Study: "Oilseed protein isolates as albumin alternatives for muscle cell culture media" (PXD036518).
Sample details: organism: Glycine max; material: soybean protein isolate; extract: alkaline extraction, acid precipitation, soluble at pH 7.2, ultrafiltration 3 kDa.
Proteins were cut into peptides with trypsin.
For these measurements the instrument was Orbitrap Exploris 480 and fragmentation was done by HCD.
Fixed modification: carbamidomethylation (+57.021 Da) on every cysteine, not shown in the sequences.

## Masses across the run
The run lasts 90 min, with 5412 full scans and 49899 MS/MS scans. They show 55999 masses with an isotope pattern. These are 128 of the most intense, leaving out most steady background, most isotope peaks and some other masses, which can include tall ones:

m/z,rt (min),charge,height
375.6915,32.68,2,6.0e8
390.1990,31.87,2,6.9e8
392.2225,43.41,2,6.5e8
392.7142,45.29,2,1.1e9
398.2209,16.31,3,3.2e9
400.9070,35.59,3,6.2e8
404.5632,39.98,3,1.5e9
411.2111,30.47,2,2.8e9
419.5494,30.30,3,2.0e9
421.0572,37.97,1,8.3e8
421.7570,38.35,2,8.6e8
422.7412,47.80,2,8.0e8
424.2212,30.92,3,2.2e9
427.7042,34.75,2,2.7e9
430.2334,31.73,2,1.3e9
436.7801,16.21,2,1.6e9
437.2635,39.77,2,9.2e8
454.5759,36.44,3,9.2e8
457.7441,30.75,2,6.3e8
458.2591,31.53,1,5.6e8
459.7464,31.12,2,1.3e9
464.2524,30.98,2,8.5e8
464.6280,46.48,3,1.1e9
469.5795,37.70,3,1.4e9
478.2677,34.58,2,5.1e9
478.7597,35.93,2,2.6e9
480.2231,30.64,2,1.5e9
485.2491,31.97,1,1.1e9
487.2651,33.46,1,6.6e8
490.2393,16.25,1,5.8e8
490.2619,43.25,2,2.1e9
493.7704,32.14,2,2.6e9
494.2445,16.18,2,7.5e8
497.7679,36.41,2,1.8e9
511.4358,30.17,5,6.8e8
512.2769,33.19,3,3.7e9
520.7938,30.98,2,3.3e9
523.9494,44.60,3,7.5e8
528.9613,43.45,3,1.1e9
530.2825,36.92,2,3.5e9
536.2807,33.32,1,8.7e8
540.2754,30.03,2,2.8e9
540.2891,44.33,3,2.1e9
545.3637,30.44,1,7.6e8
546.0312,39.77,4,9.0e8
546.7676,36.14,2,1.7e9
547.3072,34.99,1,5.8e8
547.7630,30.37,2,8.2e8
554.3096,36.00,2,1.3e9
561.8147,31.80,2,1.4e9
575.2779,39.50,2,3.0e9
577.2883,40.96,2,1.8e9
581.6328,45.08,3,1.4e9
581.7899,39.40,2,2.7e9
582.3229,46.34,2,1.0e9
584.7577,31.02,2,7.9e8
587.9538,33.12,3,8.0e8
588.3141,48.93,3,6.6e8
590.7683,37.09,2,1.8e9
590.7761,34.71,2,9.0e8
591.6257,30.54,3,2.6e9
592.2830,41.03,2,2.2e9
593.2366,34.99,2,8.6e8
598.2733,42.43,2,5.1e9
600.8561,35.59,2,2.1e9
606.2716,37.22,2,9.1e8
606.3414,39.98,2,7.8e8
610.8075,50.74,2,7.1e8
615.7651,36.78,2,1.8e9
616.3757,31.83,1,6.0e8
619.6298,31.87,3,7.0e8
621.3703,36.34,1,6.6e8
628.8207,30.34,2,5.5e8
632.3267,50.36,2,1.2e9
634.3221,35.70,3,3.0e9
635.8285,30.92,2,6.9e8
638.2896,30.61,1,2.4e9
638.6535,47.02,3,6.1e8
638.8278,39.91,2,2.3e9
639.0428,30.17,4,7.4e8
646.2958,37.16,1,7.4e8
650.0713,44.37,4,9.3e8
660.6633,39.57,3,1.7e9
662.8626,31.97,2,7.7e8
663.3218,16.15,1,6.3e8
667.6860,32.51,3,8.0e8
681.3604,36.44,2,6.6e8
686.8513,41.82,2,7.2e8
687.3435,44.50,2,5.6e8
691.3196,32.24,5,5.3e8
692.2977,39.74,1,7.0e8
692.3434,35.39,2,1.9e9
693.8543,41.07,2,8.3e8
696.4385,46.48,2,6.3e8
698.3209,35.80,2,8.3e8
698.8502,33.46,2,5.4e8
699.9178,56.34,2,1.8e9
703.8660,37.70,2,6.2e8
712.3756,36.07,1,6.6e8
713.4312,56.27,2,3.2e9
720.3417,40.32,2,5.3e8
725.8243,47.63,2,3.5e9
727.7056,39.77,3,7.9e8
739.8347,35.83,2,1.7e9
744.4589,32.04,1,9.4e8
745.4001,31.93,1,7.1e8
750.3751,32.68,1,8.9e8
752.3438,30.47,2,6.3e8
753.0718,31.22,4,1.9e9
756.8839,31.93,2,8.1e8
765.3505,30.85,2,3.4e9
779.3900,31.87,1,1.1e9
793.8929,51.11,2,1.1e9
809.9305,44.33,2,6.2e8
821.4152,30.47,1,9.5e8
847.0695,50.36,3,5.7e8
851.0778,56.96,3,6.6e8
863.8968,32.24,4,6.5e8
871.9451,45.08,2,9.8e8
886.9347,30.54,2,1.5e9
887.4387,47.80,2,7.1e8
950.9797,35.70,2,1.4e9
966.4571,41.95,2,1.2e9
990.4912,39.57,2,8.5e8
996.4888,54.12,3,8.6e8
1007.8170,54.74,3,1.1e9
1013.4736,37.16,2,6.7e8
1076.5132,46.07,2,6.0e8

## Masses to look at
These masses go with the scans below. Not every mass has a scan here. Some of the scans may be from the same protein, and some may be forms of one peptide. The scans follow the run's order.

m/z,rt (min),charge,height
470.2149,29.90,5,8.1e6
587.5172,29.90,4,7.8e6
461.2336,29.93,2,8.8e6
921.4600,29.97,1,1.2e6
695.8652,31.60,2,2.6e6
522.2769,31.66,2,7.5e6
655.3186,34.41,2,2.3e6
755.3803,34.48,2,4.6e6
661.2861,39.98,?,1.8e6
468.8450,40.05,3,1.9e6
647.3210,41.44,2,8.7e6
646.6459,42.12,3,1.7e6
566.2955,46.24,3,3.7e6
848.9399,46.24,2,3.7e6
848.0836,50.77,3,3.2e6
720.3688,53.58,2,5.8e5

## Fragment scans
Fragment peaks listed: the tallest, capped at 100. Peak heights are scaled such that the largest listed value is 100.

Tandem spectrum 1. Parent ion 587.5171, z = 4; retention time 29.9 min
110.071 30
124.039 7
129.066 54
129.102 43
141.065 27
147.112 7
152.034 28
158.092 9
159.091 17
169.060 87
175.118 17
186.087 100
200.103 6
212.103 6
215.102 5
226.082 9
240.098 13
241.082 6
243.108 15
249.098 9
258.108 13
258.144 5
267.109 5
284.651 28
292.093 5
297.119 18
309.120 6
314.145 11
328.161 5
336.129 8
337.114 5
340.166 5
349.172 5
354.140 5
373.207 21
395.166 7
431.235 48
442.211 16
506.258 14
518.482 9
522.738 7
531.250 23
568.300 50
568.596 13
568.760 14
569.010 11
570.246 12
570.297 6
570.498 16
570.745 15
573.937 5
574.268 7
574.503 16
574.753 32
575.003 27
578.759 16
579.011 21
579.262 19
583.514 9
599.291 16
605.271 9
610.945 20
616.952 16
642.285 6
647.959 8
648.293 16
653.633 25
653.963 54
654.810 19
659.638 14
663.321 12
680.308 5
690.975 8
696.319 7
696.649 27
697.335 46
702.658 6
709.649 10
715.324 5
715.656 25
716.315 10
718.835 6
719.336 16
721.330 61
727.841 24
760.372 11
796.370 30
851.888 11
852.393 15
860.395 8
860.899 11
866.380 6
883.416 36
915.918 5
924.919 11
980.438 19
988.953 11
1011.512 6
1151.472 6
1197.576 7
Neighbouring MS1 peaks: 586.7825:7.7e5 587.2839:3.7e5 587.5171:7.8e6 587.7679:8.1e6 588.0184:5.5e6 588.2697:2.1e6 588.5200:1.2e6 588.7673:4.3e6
Shortlist: {"GQGQQEQHEQGEKWEHGAQR": 0.99}
Annotated peaks: 186.087 -> b2; 169.060 -> b2-NH3; 721.330 -> y18³⁺; 129.066 -> internal GA; 568.300 -> y5; 431.235 -> y4; 697.335 -> y6; 883.416 -> y7; 796.370 -> y13²⁺; 110.071 -> imm(H); 284.651 -> y5²⁺; 727.841 -> y12²⁺; 531.250 -> y13³⁺; 980.438 -> y16-NH3²⁺; 654.810 -> y11-NH3²⁺; 159.091 -> imm(W); 175.118 -> y1; 599.291 -> y10²⁺; 442.211 -> y7²⁺; 616.952 -> y15³⁺; 852.393 -> y14-NH3²⁺ 13C; 243.108 -> b3; 659.638 -> y16³⁺; 506.258 -> y8²⁺; 258.108 -> internal QE; 240.098 -> internal QE-H2O; 663.321 -> y11²⁺; 988.953 -> y16²⁺; 860.899 -> y14²⁺ 13C; 314.145 -> internal QGQ; 924.919 -> y15²⁺; 851.888 -> y14-NH3²⁺; 249.098 -> internal HE-H2O; 226.082 -> b3-NH3; 158.092 -> a2; 860.395 -> y14²⁺; 574.268 -> y14³⁺ 13C; 1197.576 -> y10; 395.166 -> internal EQH; 718.835 -> y12-H2O²⁺; 1011.512 -> y8; 200.103 -> internal AQ; 354.140 -> b4-NH3; 267.109 -> internal HE; 349.172 -> y6²⁺; 573.937 -> y14³⁺; 258.144 -> internal EK; 340.166 -> y6-H2O²⁺; 915.918 -> y15-H2O²⁺; 680.308 -> y6-NH3

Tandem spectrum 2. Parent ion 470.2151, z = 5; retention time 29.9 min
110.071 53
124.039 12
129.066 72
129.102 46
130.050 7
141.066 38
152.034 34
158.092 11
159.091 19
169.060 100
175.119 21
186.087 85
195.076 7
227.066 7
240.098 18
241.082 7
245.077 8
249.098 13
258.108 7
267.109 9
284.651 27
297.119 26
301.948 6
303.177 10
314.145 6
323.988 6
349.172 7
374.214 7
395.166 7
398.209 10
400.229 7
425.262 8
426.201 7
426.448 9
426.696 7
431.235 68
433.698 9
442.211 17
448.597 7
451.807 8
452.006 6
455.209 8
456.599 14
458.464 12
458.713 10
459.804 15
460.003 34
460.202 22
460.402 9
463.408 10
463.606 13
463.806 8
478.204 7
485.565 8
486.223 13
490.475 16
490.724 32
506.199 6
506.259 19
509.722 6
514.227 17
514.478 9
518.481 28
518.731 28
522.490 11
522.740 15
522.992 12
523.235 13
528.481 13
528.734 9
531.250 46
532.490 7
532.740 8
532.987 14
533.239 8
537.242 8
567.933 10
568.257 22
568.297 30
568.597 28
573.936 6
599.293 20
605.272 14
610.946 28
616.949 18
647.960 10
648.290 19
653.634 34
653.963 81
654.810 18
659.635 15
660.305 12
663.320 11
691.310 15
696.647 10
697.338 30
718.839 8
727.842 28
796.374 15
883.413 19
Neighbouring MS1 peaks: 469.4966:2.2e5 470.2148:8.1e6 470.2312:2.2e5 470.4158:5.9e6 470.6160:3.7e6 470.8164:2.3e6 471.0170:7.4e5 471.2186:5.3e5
The same neutral mass as scan 1, at another charge and at about the same time. Shared peaks include scan 1's y10²⁺, y11²⁺, y12²⁺, y13²⁺, y13³⁺, y14³⁺, y15³⁺ and y16³⁺.
Shortlist: {"GQGQQEQHEQGEKWEHGAQR": 0.98}
Annotated peaks: 169.060 -> b2-NH3; 186.087 -> b2; 431.235 -> y4; 110.071 -> imm(H); 531.250 -> y13³⁺; 697.338 -> y6; 568.297 -> y5; 727.842 -> y12²⁺; 284.651 -> y5²⁺; 175.119 -> y1; 599.293 -> y10²⁺; 159.091 -> imm(W); 883.413 -> y7; 506.259 -> y8²⁺; 616.949 -> y15³⁺; 654.810 -> y11-NH3²⁺; 514.227 -> internal QQEQ; 442.211 -> y7²⁺; 659.635 -> y16³⁺; 796.374 -> y13²⁺; 158.092 -> a2; 663.320 -> y11²⁺; 303.177 -> y2; 433.698 -> y7-NH3²⁺; 485.565 -> y12³⁺; 718.839 -> y12-H2O²⁺; 374.214 -> y3; 349.172 -> y6²⁺; 395.166 -> internal EQH; 573.936 -> y14³⁺; 314.145 -> internal QGQ

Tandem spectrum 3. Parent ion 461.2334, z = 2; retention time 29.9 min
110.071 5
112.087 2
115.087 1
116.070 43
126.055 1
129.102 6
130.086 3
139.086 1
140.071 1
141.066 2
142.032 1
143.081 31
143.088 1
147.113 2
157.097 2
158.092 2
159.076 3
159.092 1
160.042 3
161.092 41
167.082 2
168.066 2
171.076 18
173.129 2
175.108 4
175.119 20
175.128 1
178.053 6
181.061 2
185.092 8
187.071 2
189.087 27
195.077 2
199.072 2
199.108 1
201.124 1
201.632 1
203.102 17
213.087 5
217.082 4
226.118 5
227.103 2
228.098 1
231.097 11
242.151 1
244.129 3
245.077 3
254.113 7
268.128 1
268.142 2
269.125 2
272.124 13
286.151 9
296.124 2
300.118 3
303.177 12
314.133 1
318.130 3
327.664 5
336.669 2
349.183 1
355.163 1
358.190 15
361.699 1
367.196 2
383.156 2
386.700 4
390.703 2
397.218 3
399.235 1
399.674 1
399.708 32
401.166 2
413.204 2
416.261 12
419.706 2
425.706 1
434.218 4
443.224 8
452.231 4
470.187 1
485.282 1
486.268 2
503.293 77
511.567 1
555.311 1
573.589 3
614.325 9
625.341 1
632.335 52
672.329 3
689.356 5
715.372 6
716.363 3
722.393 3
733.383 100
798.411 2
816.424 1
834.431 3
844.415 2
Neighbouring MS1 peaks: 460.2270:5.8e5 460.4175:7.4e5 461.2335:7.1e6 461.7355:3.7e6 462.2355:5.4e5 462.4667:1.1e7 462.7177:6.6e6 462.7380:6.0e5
Shortlist: {"STTESIQR": 0.99}
Annotated peaks: 733.383 -> y6; 503.293 -> y4; 632.335 -> y5; 161.092 -> a2; 189.087 -> b2; 175.119 -> y1; 171.076 -> b2-H2O; 203.102 -> internal TT; 358.190 -> y6-H2O²⁺; 272.124 -> b3-H2O; 416.261 -> y3; 303.177 -> y2; 231.097 -> internal TE; 614.325 -> y5-H2O; 286.151 -> y2-NH3; 185.092 -> internal TT-H2O; 715.372 -> y6-H2O; 213.087 -> internal TE-H2O; 452.231 -> p-H2O²⁺; 217.082 -> internal ES; 175.108 -> internal TT-CO; 834.431 -> y7; 318.130 -> internal TES; 716.363 -> y6-NH3; 300.118 -> internal TES-H2O; 486.268 -> y4-NH3; 173.129 -> internal SI-CO; 158.092 -> y1-NH3; 367.196 -> y6²⁺; 112.087 -> imm(R-NH3); 401.166 -> b4-H2O; 199.072 -> internal ES-H2O; 485.282 -> y4-H2O; 399.235 -> y3-NH3; 242.151 -> internal IQ; 201.124 -> internal SI; 816.424 -> y7-H2O

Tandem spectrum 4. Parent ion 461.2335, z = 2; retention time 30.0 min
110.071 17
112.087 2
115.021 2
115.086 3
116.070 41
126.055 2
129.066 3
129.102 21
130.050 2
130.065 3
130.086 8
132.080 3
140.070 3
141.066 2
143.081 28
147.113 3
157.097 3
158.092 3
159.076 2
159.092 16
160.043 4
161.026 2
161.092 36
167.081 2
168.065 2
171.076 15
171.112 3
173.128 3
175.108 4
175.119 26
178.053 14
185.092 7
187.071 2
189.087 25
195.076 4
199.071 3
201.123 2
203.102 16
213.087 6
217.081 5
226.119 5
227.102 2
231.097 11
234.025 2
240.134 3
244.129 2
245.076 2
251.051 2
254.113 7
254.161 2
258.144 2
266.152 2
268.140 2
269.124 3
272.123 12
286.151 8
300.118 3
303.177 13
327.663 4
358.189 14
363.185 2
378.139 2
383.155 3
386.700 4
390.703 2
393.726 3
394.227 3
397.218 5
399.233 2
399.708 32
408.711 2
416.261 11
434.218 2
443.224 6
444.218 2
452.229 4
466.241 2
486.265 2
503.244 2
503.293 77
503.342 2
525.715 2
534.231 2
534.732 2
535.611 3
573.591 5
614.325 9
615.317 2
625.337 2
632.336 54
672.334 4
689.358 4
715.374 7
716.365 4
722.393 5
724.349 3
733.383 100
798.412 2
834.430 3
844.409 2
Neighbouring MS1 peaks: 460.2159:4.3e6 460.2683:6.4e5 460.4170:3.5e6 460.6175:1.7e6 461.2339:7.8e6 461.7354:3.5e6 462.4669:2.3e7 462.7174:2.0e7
The same precursor as scan 3 and at about the same time. Recurring here: that scan's b2, y1, y2, y3, y4, y5, y6 and y7.
Shortlist: {"STTESIQR": 0.99}
Annotated peaks: 733.383 -> y6; 503.293 -> y4; 632.336 -> y5; 161.092 -> a2; 175.119 -> y1; 189.087 -> b2; 203.102 -> internal TT; 171.076 -> b2-H2O; 358.189 -> y6-H2O²⁺; 303.177 -> y2; 272.123 -> b3-H2O; 231.097 -> internal TE; 416.261 -> y3; 614.325 -> y5-H2O; 286.151 -> y2-NH3; 715.374 -> y6-H2O; 185.092 -> internal TT-H2O; 213.087 -> internal TE-H2O; 217.081 -> internal ES; 452.229 -> p-H2O²⁺; 175.108 -> internal TT-CO; 158.092 -> y1-NH3; 834.430 -> y7; 173.128 -> internal SI-CO; 199.071 -> internal ES-H2O; 486.265 -> y4-NH3; 112.087 -> imm(R-NH3); 201.123 -> internal SI; 399.233 -> y3-NH3; 408.711 -> y7-H2O²⁺

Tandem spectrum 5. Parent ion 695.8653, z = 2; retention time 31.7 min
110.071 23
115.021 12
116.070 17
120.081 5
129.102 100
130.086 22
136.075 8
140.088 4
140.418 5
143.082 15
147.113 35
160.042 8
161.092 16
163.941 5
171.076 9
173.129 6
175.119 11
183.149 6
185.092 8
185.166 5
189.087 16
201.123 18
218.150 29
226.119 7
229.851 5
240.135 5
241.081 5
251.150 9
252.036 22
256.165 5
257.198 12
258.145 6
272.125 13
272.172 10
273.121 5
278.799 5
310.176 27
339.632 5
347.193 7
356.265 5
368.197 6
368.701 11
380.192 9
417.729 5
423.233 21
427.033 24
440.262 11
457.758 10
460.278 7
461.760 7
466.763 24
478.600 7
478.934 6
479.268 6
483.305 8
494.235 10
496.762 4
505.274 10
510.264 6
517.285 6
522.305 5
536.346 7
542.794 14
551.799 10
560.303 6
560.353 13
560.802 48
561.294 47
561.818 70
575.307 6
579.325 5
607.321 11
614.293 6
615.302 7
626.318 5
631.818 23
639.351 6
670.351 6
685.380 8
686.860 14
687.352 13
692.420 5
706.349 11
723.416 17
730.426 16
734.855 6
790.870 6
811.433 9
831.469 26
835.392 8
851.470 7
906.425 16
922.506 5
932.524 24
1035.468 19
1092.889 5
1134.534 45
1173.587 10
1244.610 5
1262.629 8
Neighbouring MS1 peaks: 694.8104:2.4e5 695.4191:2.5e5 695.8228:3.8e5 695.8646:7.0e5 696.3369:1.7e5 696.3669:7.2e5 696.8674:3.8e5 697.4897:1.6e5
Shortlist: {"KKVEAEMDLEAK": 0.99}
Annotated peaks: 129.102 -> y1-H2O; 1134.534 -> y10; 147.113 -> y1; 218.150 -> y2; 631.818 -> y11²⁺; 130.086 -> y1-NH3; 1035.468 -> y9; 201.123 -> y2-NH3; 906.425 -> y8; 686.860 -> p-H2O²⁺; 687.352 -> p-NH3²⁺; 257.198 -> b2; 706.349 -> y6; 1173.587 -> b10; 1262.629 -> y11; 835.392 -> y7; 685.380 -> b6; 347.193 -> y3; 460.278 -> y4; 614.293 -> b11-NH3²⁺; 575.307 -> y5; 356.265 -> b3; 1244.610 -> b11

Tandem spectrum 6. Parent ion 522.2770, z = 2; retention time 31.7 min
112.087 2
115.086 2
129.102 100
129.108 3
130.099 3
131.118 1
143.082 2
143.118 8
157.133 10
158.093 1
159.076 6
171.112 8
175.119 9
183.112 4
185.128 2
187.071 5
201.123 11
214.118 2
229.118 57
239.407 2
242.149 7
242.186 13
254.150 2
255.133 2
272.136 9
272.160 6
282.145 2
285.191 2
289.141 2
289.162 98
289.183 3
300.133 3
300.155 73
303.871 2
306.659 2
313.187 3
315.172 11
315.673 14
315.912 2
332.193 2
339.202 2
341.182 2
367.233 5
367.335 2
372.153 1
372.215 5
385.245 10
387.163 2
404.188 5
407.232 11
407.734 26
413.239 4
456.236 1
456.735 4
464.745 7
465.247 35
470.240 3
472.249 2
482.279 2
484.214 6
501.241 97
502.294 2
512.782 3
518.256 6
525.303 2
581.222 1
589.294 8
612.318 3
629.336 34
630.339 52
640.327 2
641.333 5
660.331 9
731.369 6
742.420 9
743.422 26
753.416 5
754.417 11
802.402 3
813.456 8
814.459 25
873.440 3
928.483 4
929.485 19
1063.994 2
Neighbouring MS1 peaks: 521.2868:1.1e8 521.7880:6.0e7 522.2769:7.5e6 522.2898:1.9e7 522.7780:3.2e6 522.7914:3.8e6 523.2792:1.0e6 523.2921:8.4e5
Shortlist: {"GLAAAAAGENAK": 0.90}
Annotated peaks: 129.102 -> y1-H2O; 201.123 -> y2-NH3; 660.331 -> y7; 143.118 -> a2; 589.294 -> y6; 171.112 -> b2; 242.149 -> b3; 731.369 -> y8; 518.256 -> y5; 802.402 -> y9; 873.440 -> y10; 313.187 -> b4; 285.191 -> a4; 332.193 -> y3
Further peaks fit a co-eluting peptide: LNALKPDNR (2+, m/z 520.79): 175.119 -> y1; 289.162 -> y2; 404.188 -> y3; 501.241 -> y4; 629.336 -> y5; 742.420 -> y6; 813.456 -> y7

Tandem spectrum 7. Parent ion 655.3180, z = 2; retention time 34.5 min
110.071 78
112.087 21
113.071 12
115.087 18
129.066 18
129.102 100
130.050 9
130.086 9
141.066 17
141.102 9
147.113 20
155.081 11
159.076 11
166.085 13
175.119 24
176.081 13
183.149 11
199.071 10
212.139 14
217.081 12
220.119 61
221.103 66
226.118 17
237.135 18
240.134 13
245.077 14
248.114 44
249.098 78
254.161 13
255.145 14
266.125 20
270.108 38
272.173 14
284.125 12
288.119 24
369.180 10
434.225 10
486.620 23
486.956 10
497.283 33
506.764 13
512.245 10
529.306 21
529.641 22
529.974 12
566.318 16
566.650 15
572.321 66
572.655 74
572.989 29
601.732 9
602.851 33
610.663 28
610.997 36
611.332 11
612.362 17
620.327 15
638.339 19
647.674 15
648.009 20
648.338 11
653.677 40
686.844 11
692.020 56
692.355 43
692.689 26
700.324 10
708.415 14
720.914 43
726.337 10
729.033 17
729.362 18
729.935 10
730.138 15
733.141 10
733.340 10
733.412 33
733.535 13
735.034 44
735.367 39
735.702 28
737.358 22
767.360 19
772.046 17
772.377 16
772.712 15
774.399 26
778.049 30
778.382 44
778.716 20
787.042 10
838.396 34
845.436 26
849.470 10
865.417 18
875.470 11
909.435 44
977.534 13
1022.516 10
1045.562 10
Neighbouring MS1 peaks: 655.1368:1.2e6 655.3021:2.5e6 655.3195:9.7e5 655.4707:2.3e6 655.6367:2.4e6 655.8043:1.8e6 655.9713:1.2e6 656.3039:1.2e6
Shortlist: {"ASELAAM(+15.99)SVDTAK": 0.90}
Annotated peaks: 129.102 -> y1-H2O; 909.435 -> y9; 270.108 -> b3-H2O; 838.396 -> y8; 845.436 -> y9-CH4SO; 774.399 -> y8-CH4SO; 288.119 -> b3; 147.113 -> y1; 767.360 -> y7; 141.066 -> b2-H2O; 620.327 -> y6; 159.076 -> b2; 434.225 -> y4; 1022.516 -> y10; 130.086 -> y1-NH3

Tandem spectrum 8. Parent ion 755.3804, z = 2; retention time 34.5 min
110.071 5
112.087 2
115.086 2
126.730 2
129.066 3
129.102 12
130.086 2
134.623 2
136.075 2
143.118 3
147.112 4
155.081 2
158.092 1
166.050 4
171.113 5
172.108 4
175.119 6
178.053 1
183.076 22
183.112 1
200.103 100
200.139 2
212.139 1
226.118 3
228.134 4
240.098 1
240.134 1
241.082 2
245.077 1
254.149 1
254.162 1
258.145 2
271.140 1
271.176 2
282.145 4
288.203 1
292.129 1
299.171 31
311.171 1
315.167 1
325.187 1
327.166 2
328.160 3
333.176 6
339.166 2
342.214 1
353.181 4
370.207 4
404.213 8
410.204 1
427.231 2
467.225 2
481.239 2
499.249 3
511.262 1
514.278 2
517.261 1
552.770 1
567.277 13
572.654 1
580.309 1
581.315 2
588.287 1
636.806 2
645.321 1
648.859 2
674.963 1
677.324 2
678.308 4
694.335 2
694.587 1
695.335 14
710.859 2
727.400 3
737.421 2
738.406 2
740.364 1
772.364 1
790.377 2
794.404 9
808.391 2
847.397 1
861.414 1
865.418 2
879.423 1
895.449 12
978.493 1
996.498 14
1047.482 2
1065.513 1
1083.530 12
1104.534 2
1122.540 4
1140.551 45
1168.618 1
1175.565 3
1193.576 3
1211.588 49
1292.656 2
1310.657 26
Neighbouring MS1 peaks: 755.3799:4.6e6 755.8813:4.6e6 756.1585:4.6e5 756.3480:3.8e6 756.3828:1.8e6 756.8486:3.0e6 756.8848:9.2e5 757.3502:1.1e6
Shortlist: {"AK(+27.99)AAGSTTAQYVGEK": 0.90}
Annotated peaks: 200.103 -> internal AQ; 1211.588 -> y12; 1140.551 -> y11; 299.171 -> b3; 996.498 -> y9; 1083.530 -> y10; 129.102 -> y1-H2O; 895.449 -> y8; 794.404 -> y7; 333.176 -> y3; 282.145 -> b3-NH3; 147.112 -> y1; 370.207 -> b4; 353.181 -> b4-NH3; 228.134 -> b2; 172.108 -> internal AQ-CO; 1122.540 -> y11-H2O; 1193.576 -> y12-H2O; 129.066 -> internal AG; 710.859 -> y14-H2O²⁺; 130.086 -> y1-NH3; 271.176 -> a3; 427.231 -> b5; 200.139 -> a2; 136.075 -> imm(Y); 258.145 -> y2-H2O; 978.493 -> y9-H2O; 315.167 -> y3-H2O; 1065.513 -> y10-H2O; 410.204 -> b5-NH3; 342.214 -> a4; 292.129 -> internal QY

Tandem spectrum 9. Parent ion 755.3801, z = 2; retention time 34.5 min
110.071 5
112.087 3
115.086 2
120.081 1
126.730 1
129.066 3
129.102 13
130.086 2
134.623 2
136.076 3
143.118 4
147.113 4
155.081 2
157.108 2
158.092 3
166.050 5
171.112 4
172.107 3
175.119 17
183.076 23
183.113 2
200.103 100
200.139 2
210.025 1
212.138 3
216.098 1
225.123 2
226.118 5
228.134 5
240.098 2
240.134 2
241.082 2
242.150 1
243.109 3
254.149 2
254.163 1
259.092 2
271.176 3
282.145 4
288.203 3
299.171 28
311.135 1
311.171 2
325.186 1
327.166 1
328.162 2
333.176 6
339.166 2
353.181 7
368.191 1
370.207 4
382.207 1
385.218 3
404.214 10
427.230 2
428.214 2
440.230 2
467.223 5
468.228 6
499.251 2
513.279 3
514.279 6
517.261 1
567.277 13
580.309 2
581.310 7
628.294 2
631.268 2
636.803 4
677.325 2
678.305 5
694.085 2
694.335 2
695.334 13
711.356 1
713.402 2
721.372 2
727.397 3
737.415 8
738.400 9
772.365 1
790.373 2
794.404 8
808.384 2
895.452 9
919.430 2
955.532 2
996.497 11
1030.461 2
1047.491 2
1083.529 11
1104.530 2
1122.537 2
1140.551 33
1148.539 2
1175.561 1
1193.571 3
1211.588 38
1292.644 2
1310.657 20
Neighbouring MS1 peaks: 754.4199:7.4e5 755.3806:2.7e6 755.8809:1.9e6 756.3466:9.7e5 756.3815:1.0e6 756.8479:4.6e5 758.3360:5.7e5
Same precursor as scan 8 and at about the same time. Shared peaks include scan 8's y1, y3, y7, y8, y9, y10, y11 and y12.
Shortlist: {"AK(+27.99)AAGSTTAQYVGEK": 0.90}
Annotated peaks: 200.103 -> internal AAG; 1211.588 -> y12; 1140.551 -> y11; 299.171 -> b3; 129.102 -> y1-H2O; 1083.529 -> y10; 996.497 -> y9; 895.452 -> y8; 794.404 -> y7; 353.181 -> b4-NH3; 333.176 -> y3; 228.134 -> b2; 147.113 -> y1; 370.207 -> b4; 282.145 -> b3-NH3; 136.076 -> imm(Y); 271.176 -> a3; 1193.571 -> y12-H2O; 200.139 -> a2; 1122.537 -> y11-H2O; 130.086 -> y1-NH3; 427.230 -> b5; 216.098 -> internal AGS

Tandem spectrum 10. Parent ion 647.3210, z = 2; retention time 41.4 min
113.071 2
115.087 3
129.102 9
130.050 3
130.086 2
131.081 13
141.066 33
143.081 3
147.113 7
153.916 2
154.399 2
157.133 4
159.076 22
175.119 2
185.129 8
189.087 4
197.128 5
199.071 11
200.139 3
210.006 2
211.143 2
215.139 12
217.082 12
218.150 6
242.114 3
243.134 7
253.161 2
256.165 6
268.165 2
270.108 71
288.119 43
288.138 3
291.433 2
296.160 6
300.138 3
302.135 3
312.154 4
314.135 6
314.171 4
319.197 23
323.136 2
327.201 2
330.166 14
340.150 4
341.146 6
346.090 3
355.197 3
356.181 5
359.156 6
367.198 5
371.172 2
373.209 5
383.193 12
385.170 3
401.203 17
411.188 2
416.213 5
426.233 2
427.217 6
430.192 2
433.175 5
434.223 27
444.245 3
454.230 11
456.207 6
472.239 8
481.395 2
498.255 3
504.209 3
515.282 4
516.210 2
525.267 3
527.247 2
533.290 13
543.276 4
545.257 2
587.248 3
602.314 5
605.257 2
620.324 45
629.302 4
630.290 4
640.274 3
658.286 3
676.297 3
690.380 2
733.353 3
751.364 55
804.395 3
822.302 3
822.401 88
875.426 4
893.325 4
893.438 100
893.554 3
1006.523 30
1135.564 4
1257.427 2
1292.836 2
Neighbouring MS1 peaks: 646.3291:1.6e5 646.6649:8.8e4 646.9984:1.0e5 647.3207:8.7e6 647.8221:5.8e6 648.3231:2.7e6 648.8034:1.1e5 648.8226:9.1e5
Compared with scan 7, the neutral mass is about 15.99 Da lighter. The peaks in common include that scan's b2, b3, y1, y4 and y6. Moved by the same mass: that scan's y7 to 751.364, y8 to 822.401, y9 to 893.438, y10 to 1006.523.
Shortlist: {"ASELAAMSVDTAK": 0.99}
Annotated peaks: 893.438 -> y9; 822.401 -> y8; 270.108 -> b3-H2O; 751.364 -> y7; 620.324 -> y6; 288.119 -> b3; 141.066 -> b2-H2O; 1006.523 -> y10; 434.223 -> y4; 319.197 -> y3; 159.076 -> b2; 401.203 -> b4; 330.166 -> internal SEL; 131.081 -> a2; 533.290 -> y5; 217.082 -> internal SE; 383.193 -> b4-H2O; 215.139 -> internal EL-CO; 199.071 -> internal SE-H2O; 454.230 -> b5-H2O; 129.102 -> y1-H2O; 185.129 -> internal LA; 472.239 -> b5; 147.113 -> y1; 243.134 -> internal EL; 218.150 -> y2; 296.160 -> internal ELA-H2O; 256.165 -> internal LAA; 373.209 -> a4; 416.213 -> y4-H2O; 433.175 -> internal MSVD; 602.314 -> y6-H2O; 189.087 -> internal SE-CO; 875.426 -> y9-H2O; 515.282 -> y5-H2O; 314.171 -> internal ELA; 1135.564 -> y11; 157.133 -> internal LA-CO; 543.276 -> b6; 312.154 -> internal SEL-H2O; 525.267 -> b6-H2O; 143.081 -> internal AA; 804.395 -> y8-H2O; 733.353 -> y7-H2O; 115.087 -> internal AA-CO; 444.245 -> a5; 302.135 -> internal SVD; 200.139 -> y2-H2O; 130.086 -> y1-NH3

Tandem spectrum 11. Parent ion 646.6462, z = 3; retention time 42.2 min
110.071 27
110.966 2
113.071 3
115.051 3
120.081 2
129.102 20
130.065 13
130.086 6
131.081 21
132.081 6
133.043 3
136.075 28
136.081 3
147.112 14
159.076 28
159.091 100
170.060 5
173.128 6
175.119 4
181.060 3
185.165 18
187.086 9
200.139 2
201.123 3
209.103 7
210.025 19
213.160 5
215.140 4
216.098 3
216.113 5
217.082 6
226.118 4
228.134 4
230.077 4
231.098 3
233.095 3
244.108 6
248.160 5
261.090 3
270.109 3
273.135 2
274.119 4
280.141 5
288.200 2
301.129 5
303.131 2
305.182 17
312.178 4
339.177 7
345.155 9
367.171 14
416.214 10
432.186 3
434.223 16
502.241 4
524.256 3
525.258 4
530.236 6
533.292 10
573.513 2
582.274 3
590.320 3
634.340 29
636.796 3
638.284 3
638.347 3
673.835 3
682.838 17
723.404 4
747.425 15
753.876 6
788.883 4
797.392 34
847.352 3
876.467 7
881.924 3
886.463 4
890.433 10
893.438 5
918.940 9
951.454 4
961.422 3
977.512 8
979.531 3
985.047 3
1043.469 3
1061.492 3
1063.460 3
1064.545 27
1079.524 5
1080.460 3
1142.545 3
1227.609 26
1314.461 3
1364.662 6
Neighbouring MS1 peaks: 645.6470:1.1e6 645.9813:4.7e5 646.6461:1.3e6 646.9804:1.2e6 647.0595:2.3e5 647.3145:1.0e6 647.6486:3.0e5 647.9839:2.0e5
Shortlist: {"TGWSAAHYSTEITVEGTK": 0.99}
Annotated peaks: 159.091 -> imm(W); 797.392 -> y15²⁺; 634.340 -> y6; 159.076 -> b2; 136.075 -> imm(Y); 1064.545 -> y10; 110.071 -> imm(H); 1227.609 -> y11; 131.081 -> a2; 129.102 -> y1-H2O; 305.182 -> y3; 682.838 -> y12²⁺; 434.223 -> y4; 747.425 -> y7; 147.112 -> y1; 367.171 -> internal SAAH; 890.433 -> y16²⁺; 416.214 -> y4-H2O; 533.292 -> y5; 918.940 -> y17²⁺; 345.155 -> b3; 977.512 -> y9; 209.103 -> y4-NH3²⁺; 876.467 -> y8; 244.108 -> internal GW; 173.128 -> internal TV-CO; 130.086 -> y1-NH3; 753.876 -> y14²⁺; 1364.662 -> y12; 301.129 -> internal HY; 280.141 -> internal AAH; 216.113 -> internal GW-CO; 248.160 -> y2; 788.883 -> y15-NH3²⁺; 274.119 -> internal WS; 215.140 -> internal IT; 673.835 -> y12-H2O²⁺; 881.924 -> y16-NH3²⁺; 961.422 -> b9; 231.098 -> internal TE; 432.186 -> b4; 201.123 -> internal TV; 273.135 -> internal HY-CO

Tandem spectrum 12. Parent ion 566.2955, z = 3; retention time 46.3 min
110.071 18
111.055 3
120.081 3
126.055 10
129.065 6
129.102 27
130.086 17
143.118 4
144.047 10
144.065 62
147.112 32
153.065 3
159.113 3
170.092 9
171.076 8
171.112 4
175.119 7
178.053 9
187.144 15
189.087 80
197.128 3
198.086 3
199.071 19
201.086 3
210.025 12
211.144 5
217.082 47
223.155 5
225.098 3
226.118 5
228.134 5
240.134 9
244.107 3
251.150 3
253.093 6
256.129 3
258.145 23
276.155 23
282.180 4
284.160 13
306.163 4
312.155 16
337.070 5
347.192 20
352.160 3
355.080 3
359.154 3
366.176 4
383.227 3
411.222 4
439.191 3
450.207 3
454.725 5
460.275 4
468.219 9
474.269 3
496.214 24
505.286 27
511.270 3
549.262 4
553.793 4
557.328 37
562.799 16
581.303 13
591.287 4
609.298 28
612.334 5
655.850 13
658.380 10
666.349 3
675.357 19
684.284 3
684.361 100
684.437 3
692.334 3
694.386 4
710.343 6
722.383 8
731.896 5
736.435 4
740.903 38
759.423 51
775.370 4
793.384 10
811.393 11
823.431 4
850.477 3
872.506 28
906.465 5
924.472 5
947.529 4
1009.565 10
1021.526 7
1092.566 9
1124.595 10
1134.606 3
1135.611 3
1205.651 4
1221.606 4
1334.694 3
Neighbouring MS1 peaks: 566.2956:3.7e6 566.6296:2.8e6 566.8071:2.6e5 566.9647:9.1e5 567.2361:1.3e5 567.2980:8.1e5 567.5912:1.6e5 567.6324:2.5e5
Shortlist: {"DTIGSVDHITTPLAEK": 0.99}
Annotated peaks: 684.361 -> y13²⁺; 189.087 -> a2; 759.423 -> y7; 217.082 -> b2; 740.903 -> y14²⁺; 557.328 -> y5; 147.112 -> y1; 872.506 -> y8; 505.286 -> y9²⁺; 129.102 -> y1-H2O; 258.145 -> y2-H2O; 276.155 -> y2; 347.192 -> y3; 199.071 -> b2-H2O; 675.357 -> y13-H2O²⁺; 110.071 -> imm(H); 130.086 -> y1-NH3; 312.155 -> b3-H2O; 562.799 -> y10²⁺; 655.850 -> y12²⁺; 1009.565 -> y9; 658.380 -> y6; 1124.595 -> y10; 253.093 -> internal DH; 612.334 -> y11²⁺; 731.896 -> y14-H2O²⁺; 223.155 -> internal HI-CO; 211.144 -> internal PL; 171.112 -> internal IG; 282.180 -> internal PLA; 1205.651 -> y11-H2O; 411.222 -> internal PLAE; 366.176 -> internal DHI; 143.118 -> internal IG-CO; 553.793 -> y10-H2O²⁺; 460.275 -> y4; 359.154 -> internal GSVD; 383.227 -> internal TPLA; 352.160 -> internal VDH; 201.086 -> internal AE; 439.191 -> internal SVDH; 251.150 -> internal HI; 225.098 -> internal DH-CO

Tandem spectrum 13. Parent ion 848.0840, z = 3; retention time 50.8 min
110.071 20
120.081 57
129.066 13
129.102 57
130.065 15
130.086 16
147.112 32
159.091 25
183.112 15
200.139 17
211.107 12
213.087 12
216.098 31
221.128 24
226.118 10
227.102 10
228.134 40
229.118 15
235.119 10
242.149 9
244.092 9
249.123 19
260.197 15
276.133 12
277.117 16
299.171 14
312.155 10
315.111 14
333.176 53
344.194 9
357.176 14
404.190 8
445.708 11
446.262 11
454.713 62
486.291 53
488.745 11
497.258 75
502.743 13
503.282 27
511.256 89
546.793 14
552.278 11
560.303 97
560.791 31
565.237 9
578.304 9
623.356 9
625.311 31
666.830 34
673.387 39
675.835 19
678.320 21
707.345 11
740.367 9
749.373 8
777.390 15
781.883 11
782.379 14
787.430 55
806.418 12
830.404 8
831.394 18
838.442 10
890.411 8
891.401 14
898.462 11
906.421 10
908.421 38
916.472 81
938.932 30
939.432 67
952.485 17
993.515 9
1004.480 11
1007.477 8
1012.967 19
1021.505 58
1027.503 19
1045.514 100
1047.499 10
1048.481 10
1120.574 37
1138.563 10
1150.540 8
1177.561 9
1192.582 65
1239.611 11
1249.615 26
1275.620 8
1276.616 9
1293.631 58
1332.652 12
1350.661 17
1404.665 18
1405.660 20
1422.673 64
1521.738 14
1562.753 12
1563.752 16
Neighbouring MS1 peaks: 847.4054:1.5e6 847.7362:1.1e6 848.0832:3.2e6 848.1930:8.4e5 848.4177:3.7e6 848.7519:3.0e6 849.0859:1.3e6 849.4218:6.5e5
Shortlist: {"TNKPHESNIVETFEENLGGIGEK": 0.99}
Annotated peaks: 1045.514 -> y10; 560.303 -> y6; 511.256 -> b9²⁺; 916.472 -> y9; 1192.582 -> y11; 1422.673 -> y13; 454.713 -> b8²⁺; 1021.505 -> b9; 1293.631 -> y12; 120.081 -> imm(F); 129.102 -> y1-H2O; 787.430 -> y8; 333.176 -> y3; 228.134 -> internal NI; 673.387 -> y7; 908.421 -> b8; 1120.574 -> b10; 666.830 -> b12-H2O²⁺; 147.112 -> y1; 216.098 -> b2; 625.311 -> b11²⁺; 560.791 -> b10²⁺; 503.282 -> y5; 1249.615 -> b11; 221.128 -> b4²⁺; 678.320 -> internal PHESNI; 110.071 -> imm(H); 1405.660 -> y13-H2O 13C; 249.123 -> internal TF; 675.835 -> b12²⁺; 1027.503 -> y10-H2O; 1404.665 -> y13-H2O; 200.139 -> internal NI-CO; 1350.661 -> b12; 277.117 -> internal FE; 130.086 -> y1-NH3; 229.118 -> internal VE; 357.176 -> internal ENL; 1521.738 -> y14; 891.401 -> b8-NH3; 502.743 -> b9-NH3²⁺; 1332.652 -> b12-H2O; 211.107 -> internal VE-H2O; 446.262 -> y4; 898.462 -> y9-H2O; 445.708 -> b8-H2O²⁺; 1004.480 -> b9-NH3; 707.345 -> b6; 552.278 -> b10-NH3²⁺; 235.119 -> internal PH; 578.304 -> b5; 565.237 -> internal PHESN; 1276.616 -> y12-H2O 13C; 740.367 -> b13-H2O²⁺; 993.515 -> a9; 244.092 -> internal EN; 344.194 -> b3; 1275.620 -> y12-H2O; 890.411 -> b8-H2O; 749.373 -> b13²⁺

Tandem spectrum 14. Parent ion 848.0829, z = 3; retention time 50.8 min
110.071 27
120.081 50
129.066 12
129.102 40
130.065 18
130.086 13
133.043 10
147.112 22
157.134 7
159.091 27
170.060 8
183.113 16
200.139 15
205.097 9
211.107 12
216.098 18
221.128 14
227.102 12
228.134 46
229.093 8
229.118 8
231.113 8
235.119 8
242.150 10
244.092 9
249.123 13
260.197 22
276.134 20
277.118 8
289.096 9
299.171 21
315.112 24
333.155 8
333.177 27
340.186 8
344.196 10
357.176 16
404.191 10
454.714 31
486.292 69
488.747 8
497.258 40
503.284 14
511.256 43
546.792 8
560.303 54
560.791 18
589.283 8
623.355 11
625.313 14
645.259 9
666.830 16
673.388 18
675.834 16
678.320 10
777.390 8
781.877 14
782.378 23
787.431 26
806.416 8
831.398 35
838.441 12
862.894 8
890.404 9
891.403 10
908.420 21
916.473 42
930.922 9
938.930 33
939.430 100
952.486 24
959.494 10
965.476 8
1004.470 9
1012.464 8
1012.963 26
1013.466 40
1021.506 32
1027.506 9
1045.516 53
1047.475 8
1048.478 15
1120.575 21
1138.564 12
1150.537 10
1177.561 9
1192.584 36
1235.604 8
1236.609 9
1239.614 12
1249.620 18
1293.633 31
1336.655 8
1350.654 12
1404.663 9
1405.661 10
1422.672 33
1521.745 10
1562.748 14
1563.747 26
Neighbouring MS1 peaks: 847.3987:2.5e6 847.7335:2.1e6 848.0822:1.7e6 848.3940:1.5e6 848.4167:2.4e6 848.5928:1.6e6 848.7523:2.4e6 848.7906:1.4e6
The same precursor as scan 13 and at about the same time. Recurring here: that scan's y7, y8, y9, y10, y11, y12, y13 and y14.
Shortlist: {"TNKPHESNIVETFEENLGGIGEK": 0.99}
Annotated peaks: 560.303 -> y6; 1045.516 -> y10; 120.081 -> imm(F); 228.134 -> internal NI; 511.256 -> b9²⁺; 916.473 -> y9; 129.102 -> y1-H2O; 1192.584 -> y11; 1422.672 -> y13; 1021.506 -> b9; 454.714 -> b8²⁺; 1293.633 -> y12; 110.071 -> imm(H); 333.177 -> y3; 787.431 -> y8; 147.112 -> y1; 1120.575 -> b10; 908.420 -> b8; 216.098 -> b2; 560.791 -> b10²⁺; 673.388 -> y7; 1249.620 -> b11; 357.176 -> internal ENL; 675.834 -> b12²⁺; 666.830 -> b12-H2O²⁺; 200.139 -> internal NI-CO; 503.284 -> y5; 221.128 -> b4²⁺; 625.313 -> b11²⁺; 130.086 -> y1-NH3; 249.123 -> internal TF; 211.107 -> internal VE-H2O; 1350.654 -> b12; 1521.745 -> y14; 678.320 -> internal PHESNI; 891.403 -> b8-NH3; 344.196 -> b3; 1405.661 -> y13-H2O 13C; 1027.506 -> y10-H2O; 1404.663 -> y13-H2O; 890.404 -> b8-H2O; 244.092 -> internal EN; 1004.470 -> b9-NH3; 277.118 -> internal FE; 235.119 -> internal PH; 229.118 -> internal VE; 231.113 -> internal TF-H2O

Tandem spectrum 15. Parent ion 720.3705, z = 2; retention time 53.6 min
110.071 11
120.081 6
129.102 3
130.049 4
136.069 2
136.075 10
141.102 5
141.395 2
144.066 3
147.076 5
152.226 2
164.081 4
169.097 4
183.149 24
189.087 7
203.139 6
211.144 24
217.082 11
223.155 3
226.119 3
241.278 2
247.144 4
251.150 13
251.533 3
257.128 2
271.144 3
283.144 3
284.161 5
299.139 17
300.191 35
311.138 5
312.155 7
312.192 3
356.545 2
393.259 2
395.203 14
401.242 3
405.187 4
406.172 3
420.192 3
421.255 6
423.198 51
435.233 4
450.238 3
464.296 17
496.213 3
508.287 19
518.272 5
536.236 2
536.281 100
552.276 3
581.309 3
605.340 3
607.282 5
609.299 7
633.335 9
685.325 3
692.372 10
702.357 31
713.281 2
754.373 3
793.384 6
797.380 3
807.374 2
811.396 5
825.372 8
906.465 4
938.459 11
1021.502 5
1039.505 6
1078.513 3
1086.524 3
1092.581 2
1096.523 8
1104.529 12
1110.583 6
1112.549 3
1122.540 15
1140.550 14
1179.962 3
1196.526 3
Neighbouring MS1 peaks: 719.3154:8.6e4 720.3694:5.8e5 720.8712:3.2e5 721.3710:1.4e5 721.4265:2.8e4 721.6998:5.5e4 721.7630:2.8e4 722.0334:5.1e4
Relative to scan 12, the neutral mass is about 257.14 Da lighter. Shared peaks include scan 12's b2. Moved by the same mass: that scan's y4 to 203.139 (y2 here), y5 to 300.191 (y3 here), y6 to 401.242 (y4 here).
Shortlist: {"DTIGSVDHITTPLA": 0.99}
Annotated peaks: 300.191 -> y3; 1122.540 -> b11-H2O; 1140.550 -> b11; 110.071 -> imm(H); 217.082 -> b2; 938.459 -> b9; 825.372 -> b8; 312.155 -> b3-H2O; 189.087 -> a2; 203.139 -> y2; 1039.505 -> b10; 1110.583 -> y11; 518.272 -> y10-H2O²⁺; 1021.502 -> b10-H2O; 797.380 -> a8; 401.242 -> y4; 312.192 -> internal TPL; 1092.581 -> y11-H2O

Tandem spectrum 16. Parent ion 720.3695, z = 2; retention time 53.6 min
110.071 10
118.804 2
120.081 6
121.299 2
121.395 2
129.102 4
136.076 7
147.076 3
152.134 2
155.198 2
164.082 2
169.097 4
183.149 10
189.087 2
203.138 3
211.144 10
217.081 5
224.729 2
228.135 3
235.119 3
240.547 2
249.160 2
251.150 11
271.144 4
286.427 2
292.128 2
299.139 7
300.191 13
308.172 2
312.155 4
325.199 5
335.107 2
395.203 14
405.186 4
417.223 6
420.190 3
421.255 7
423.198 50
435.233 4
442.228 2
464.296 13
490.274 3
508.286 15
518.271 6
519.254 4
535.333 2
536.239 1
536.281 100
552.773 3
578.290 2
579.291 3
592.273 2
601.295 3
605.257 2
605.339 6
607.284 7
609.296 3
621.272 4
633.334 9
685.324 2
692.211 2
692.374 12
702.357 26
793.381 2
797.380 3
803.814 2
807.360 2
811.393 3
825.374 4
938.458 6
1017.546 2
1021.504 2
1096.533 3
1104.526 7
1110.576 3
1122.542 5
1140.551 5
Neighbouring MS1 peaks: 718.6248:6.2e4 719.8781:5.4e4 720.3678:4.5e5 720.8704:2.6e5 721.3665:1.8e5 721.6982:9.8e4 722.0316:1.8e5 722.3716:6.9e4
The same precursor as scan 15 and at about the same time. The peaks in common include that scan's b2, b8, b9, b11, y2, y3 and y11.
Shortlist: {"DTIGSVDHITTPLA": 0.85}
Annotated peaks: 300.191 -> y3; 110.071 -> imm(H); 938.458 -> b9; 518.271 -> y10-H2O²⁺; 1140.551 -> b11; 1122.542 -> b11-H2O; 217.081 -> b2; 312.155 -> b3-H2O; 825.374 -> b8; 797.380 -> a8; 1110.576 -> y11; 203.138 -> y2; 189.087 -> a2; 807.360 -> b8-H2O

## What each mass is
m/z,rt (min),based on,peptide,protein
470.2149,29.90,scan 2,GQGQQEQHEQGEKWEHGAQR,Seed biotin-containing protein SBP65 (A0A0R0JWF4)
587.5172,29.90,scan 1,GQGQQEQHEQGEKWEHGAQR,Seed biotin-containing protein SBP65 (A0A0R0JWF4)
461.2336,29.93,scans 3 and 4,STTESIQR,Seed biotin-containing protein SBP65 (A0A0R0JWF4)
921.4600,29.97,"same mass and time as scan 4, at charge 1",STTESIQR,Seed biotin-containing protein SBP65 (A0A0R0JWF4)
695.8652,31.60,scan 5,KKVEAEMDLEAK,Seed biotin-containing protein SBP65 (A0A0R0JWF4)
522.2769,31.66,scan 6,GLAAAAAGENAK,Seed biotin-containing protein SBP65 (A0A0R0JWF4)
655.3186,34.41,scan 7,ASELAAM(+15.99)SVDTAK,Seed biotin-containing protein SBP65 (A0A0R0JWF4)
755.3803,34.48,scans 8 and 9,AK(+27.99)AAGSTTAQYVGEK,Seed biotin-containing protein SBP65 (A0A0R0JWF4)
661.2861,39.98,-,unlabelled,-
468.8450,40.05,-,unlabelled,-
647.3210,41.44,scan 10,ASELAAMSVDTAK,Seed biotin-containing protein SBP65 (A0A0R0JWF4)
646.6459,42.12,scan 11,TGWSAAHYSTEITVEGTK,Seed biotin-containing protein SBP65 (A0A0R0JWF4)
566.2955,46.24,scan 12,DTIGSVDHITTPLAEK,Seed biotin-containing protein SBP65 (A0A0R0JWF4)
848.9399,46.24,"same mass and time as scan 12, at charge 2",DTIGSVDHITTPLAEK,Seed biotin-containing protein SBP65 (A0A0R0JWF4)
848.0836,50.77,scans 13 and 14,TNKPHESNIVETFEENLGGIGEK,Seed biotin-containing protein SBP65 (A0A0R0JWF4)
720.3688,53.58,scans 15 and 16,DTIGSVDHITTPLA,Seed biotin-containing protein SBP65 (A0A0R0JWF4)

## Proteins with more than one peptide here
- Scans 1, 2, 3, 4, 5, 6, 7, 8, 9, 10, 11, 12, 13, 14, 15 and 16: 10 peptides of Seed biotin-containing protein SBP65 (GLYMA_06G283900, A0A0R0JWF4). These scans cover residues 442-472, 501-518, 535-559, 565-576 and 592-642 of its 772 residues.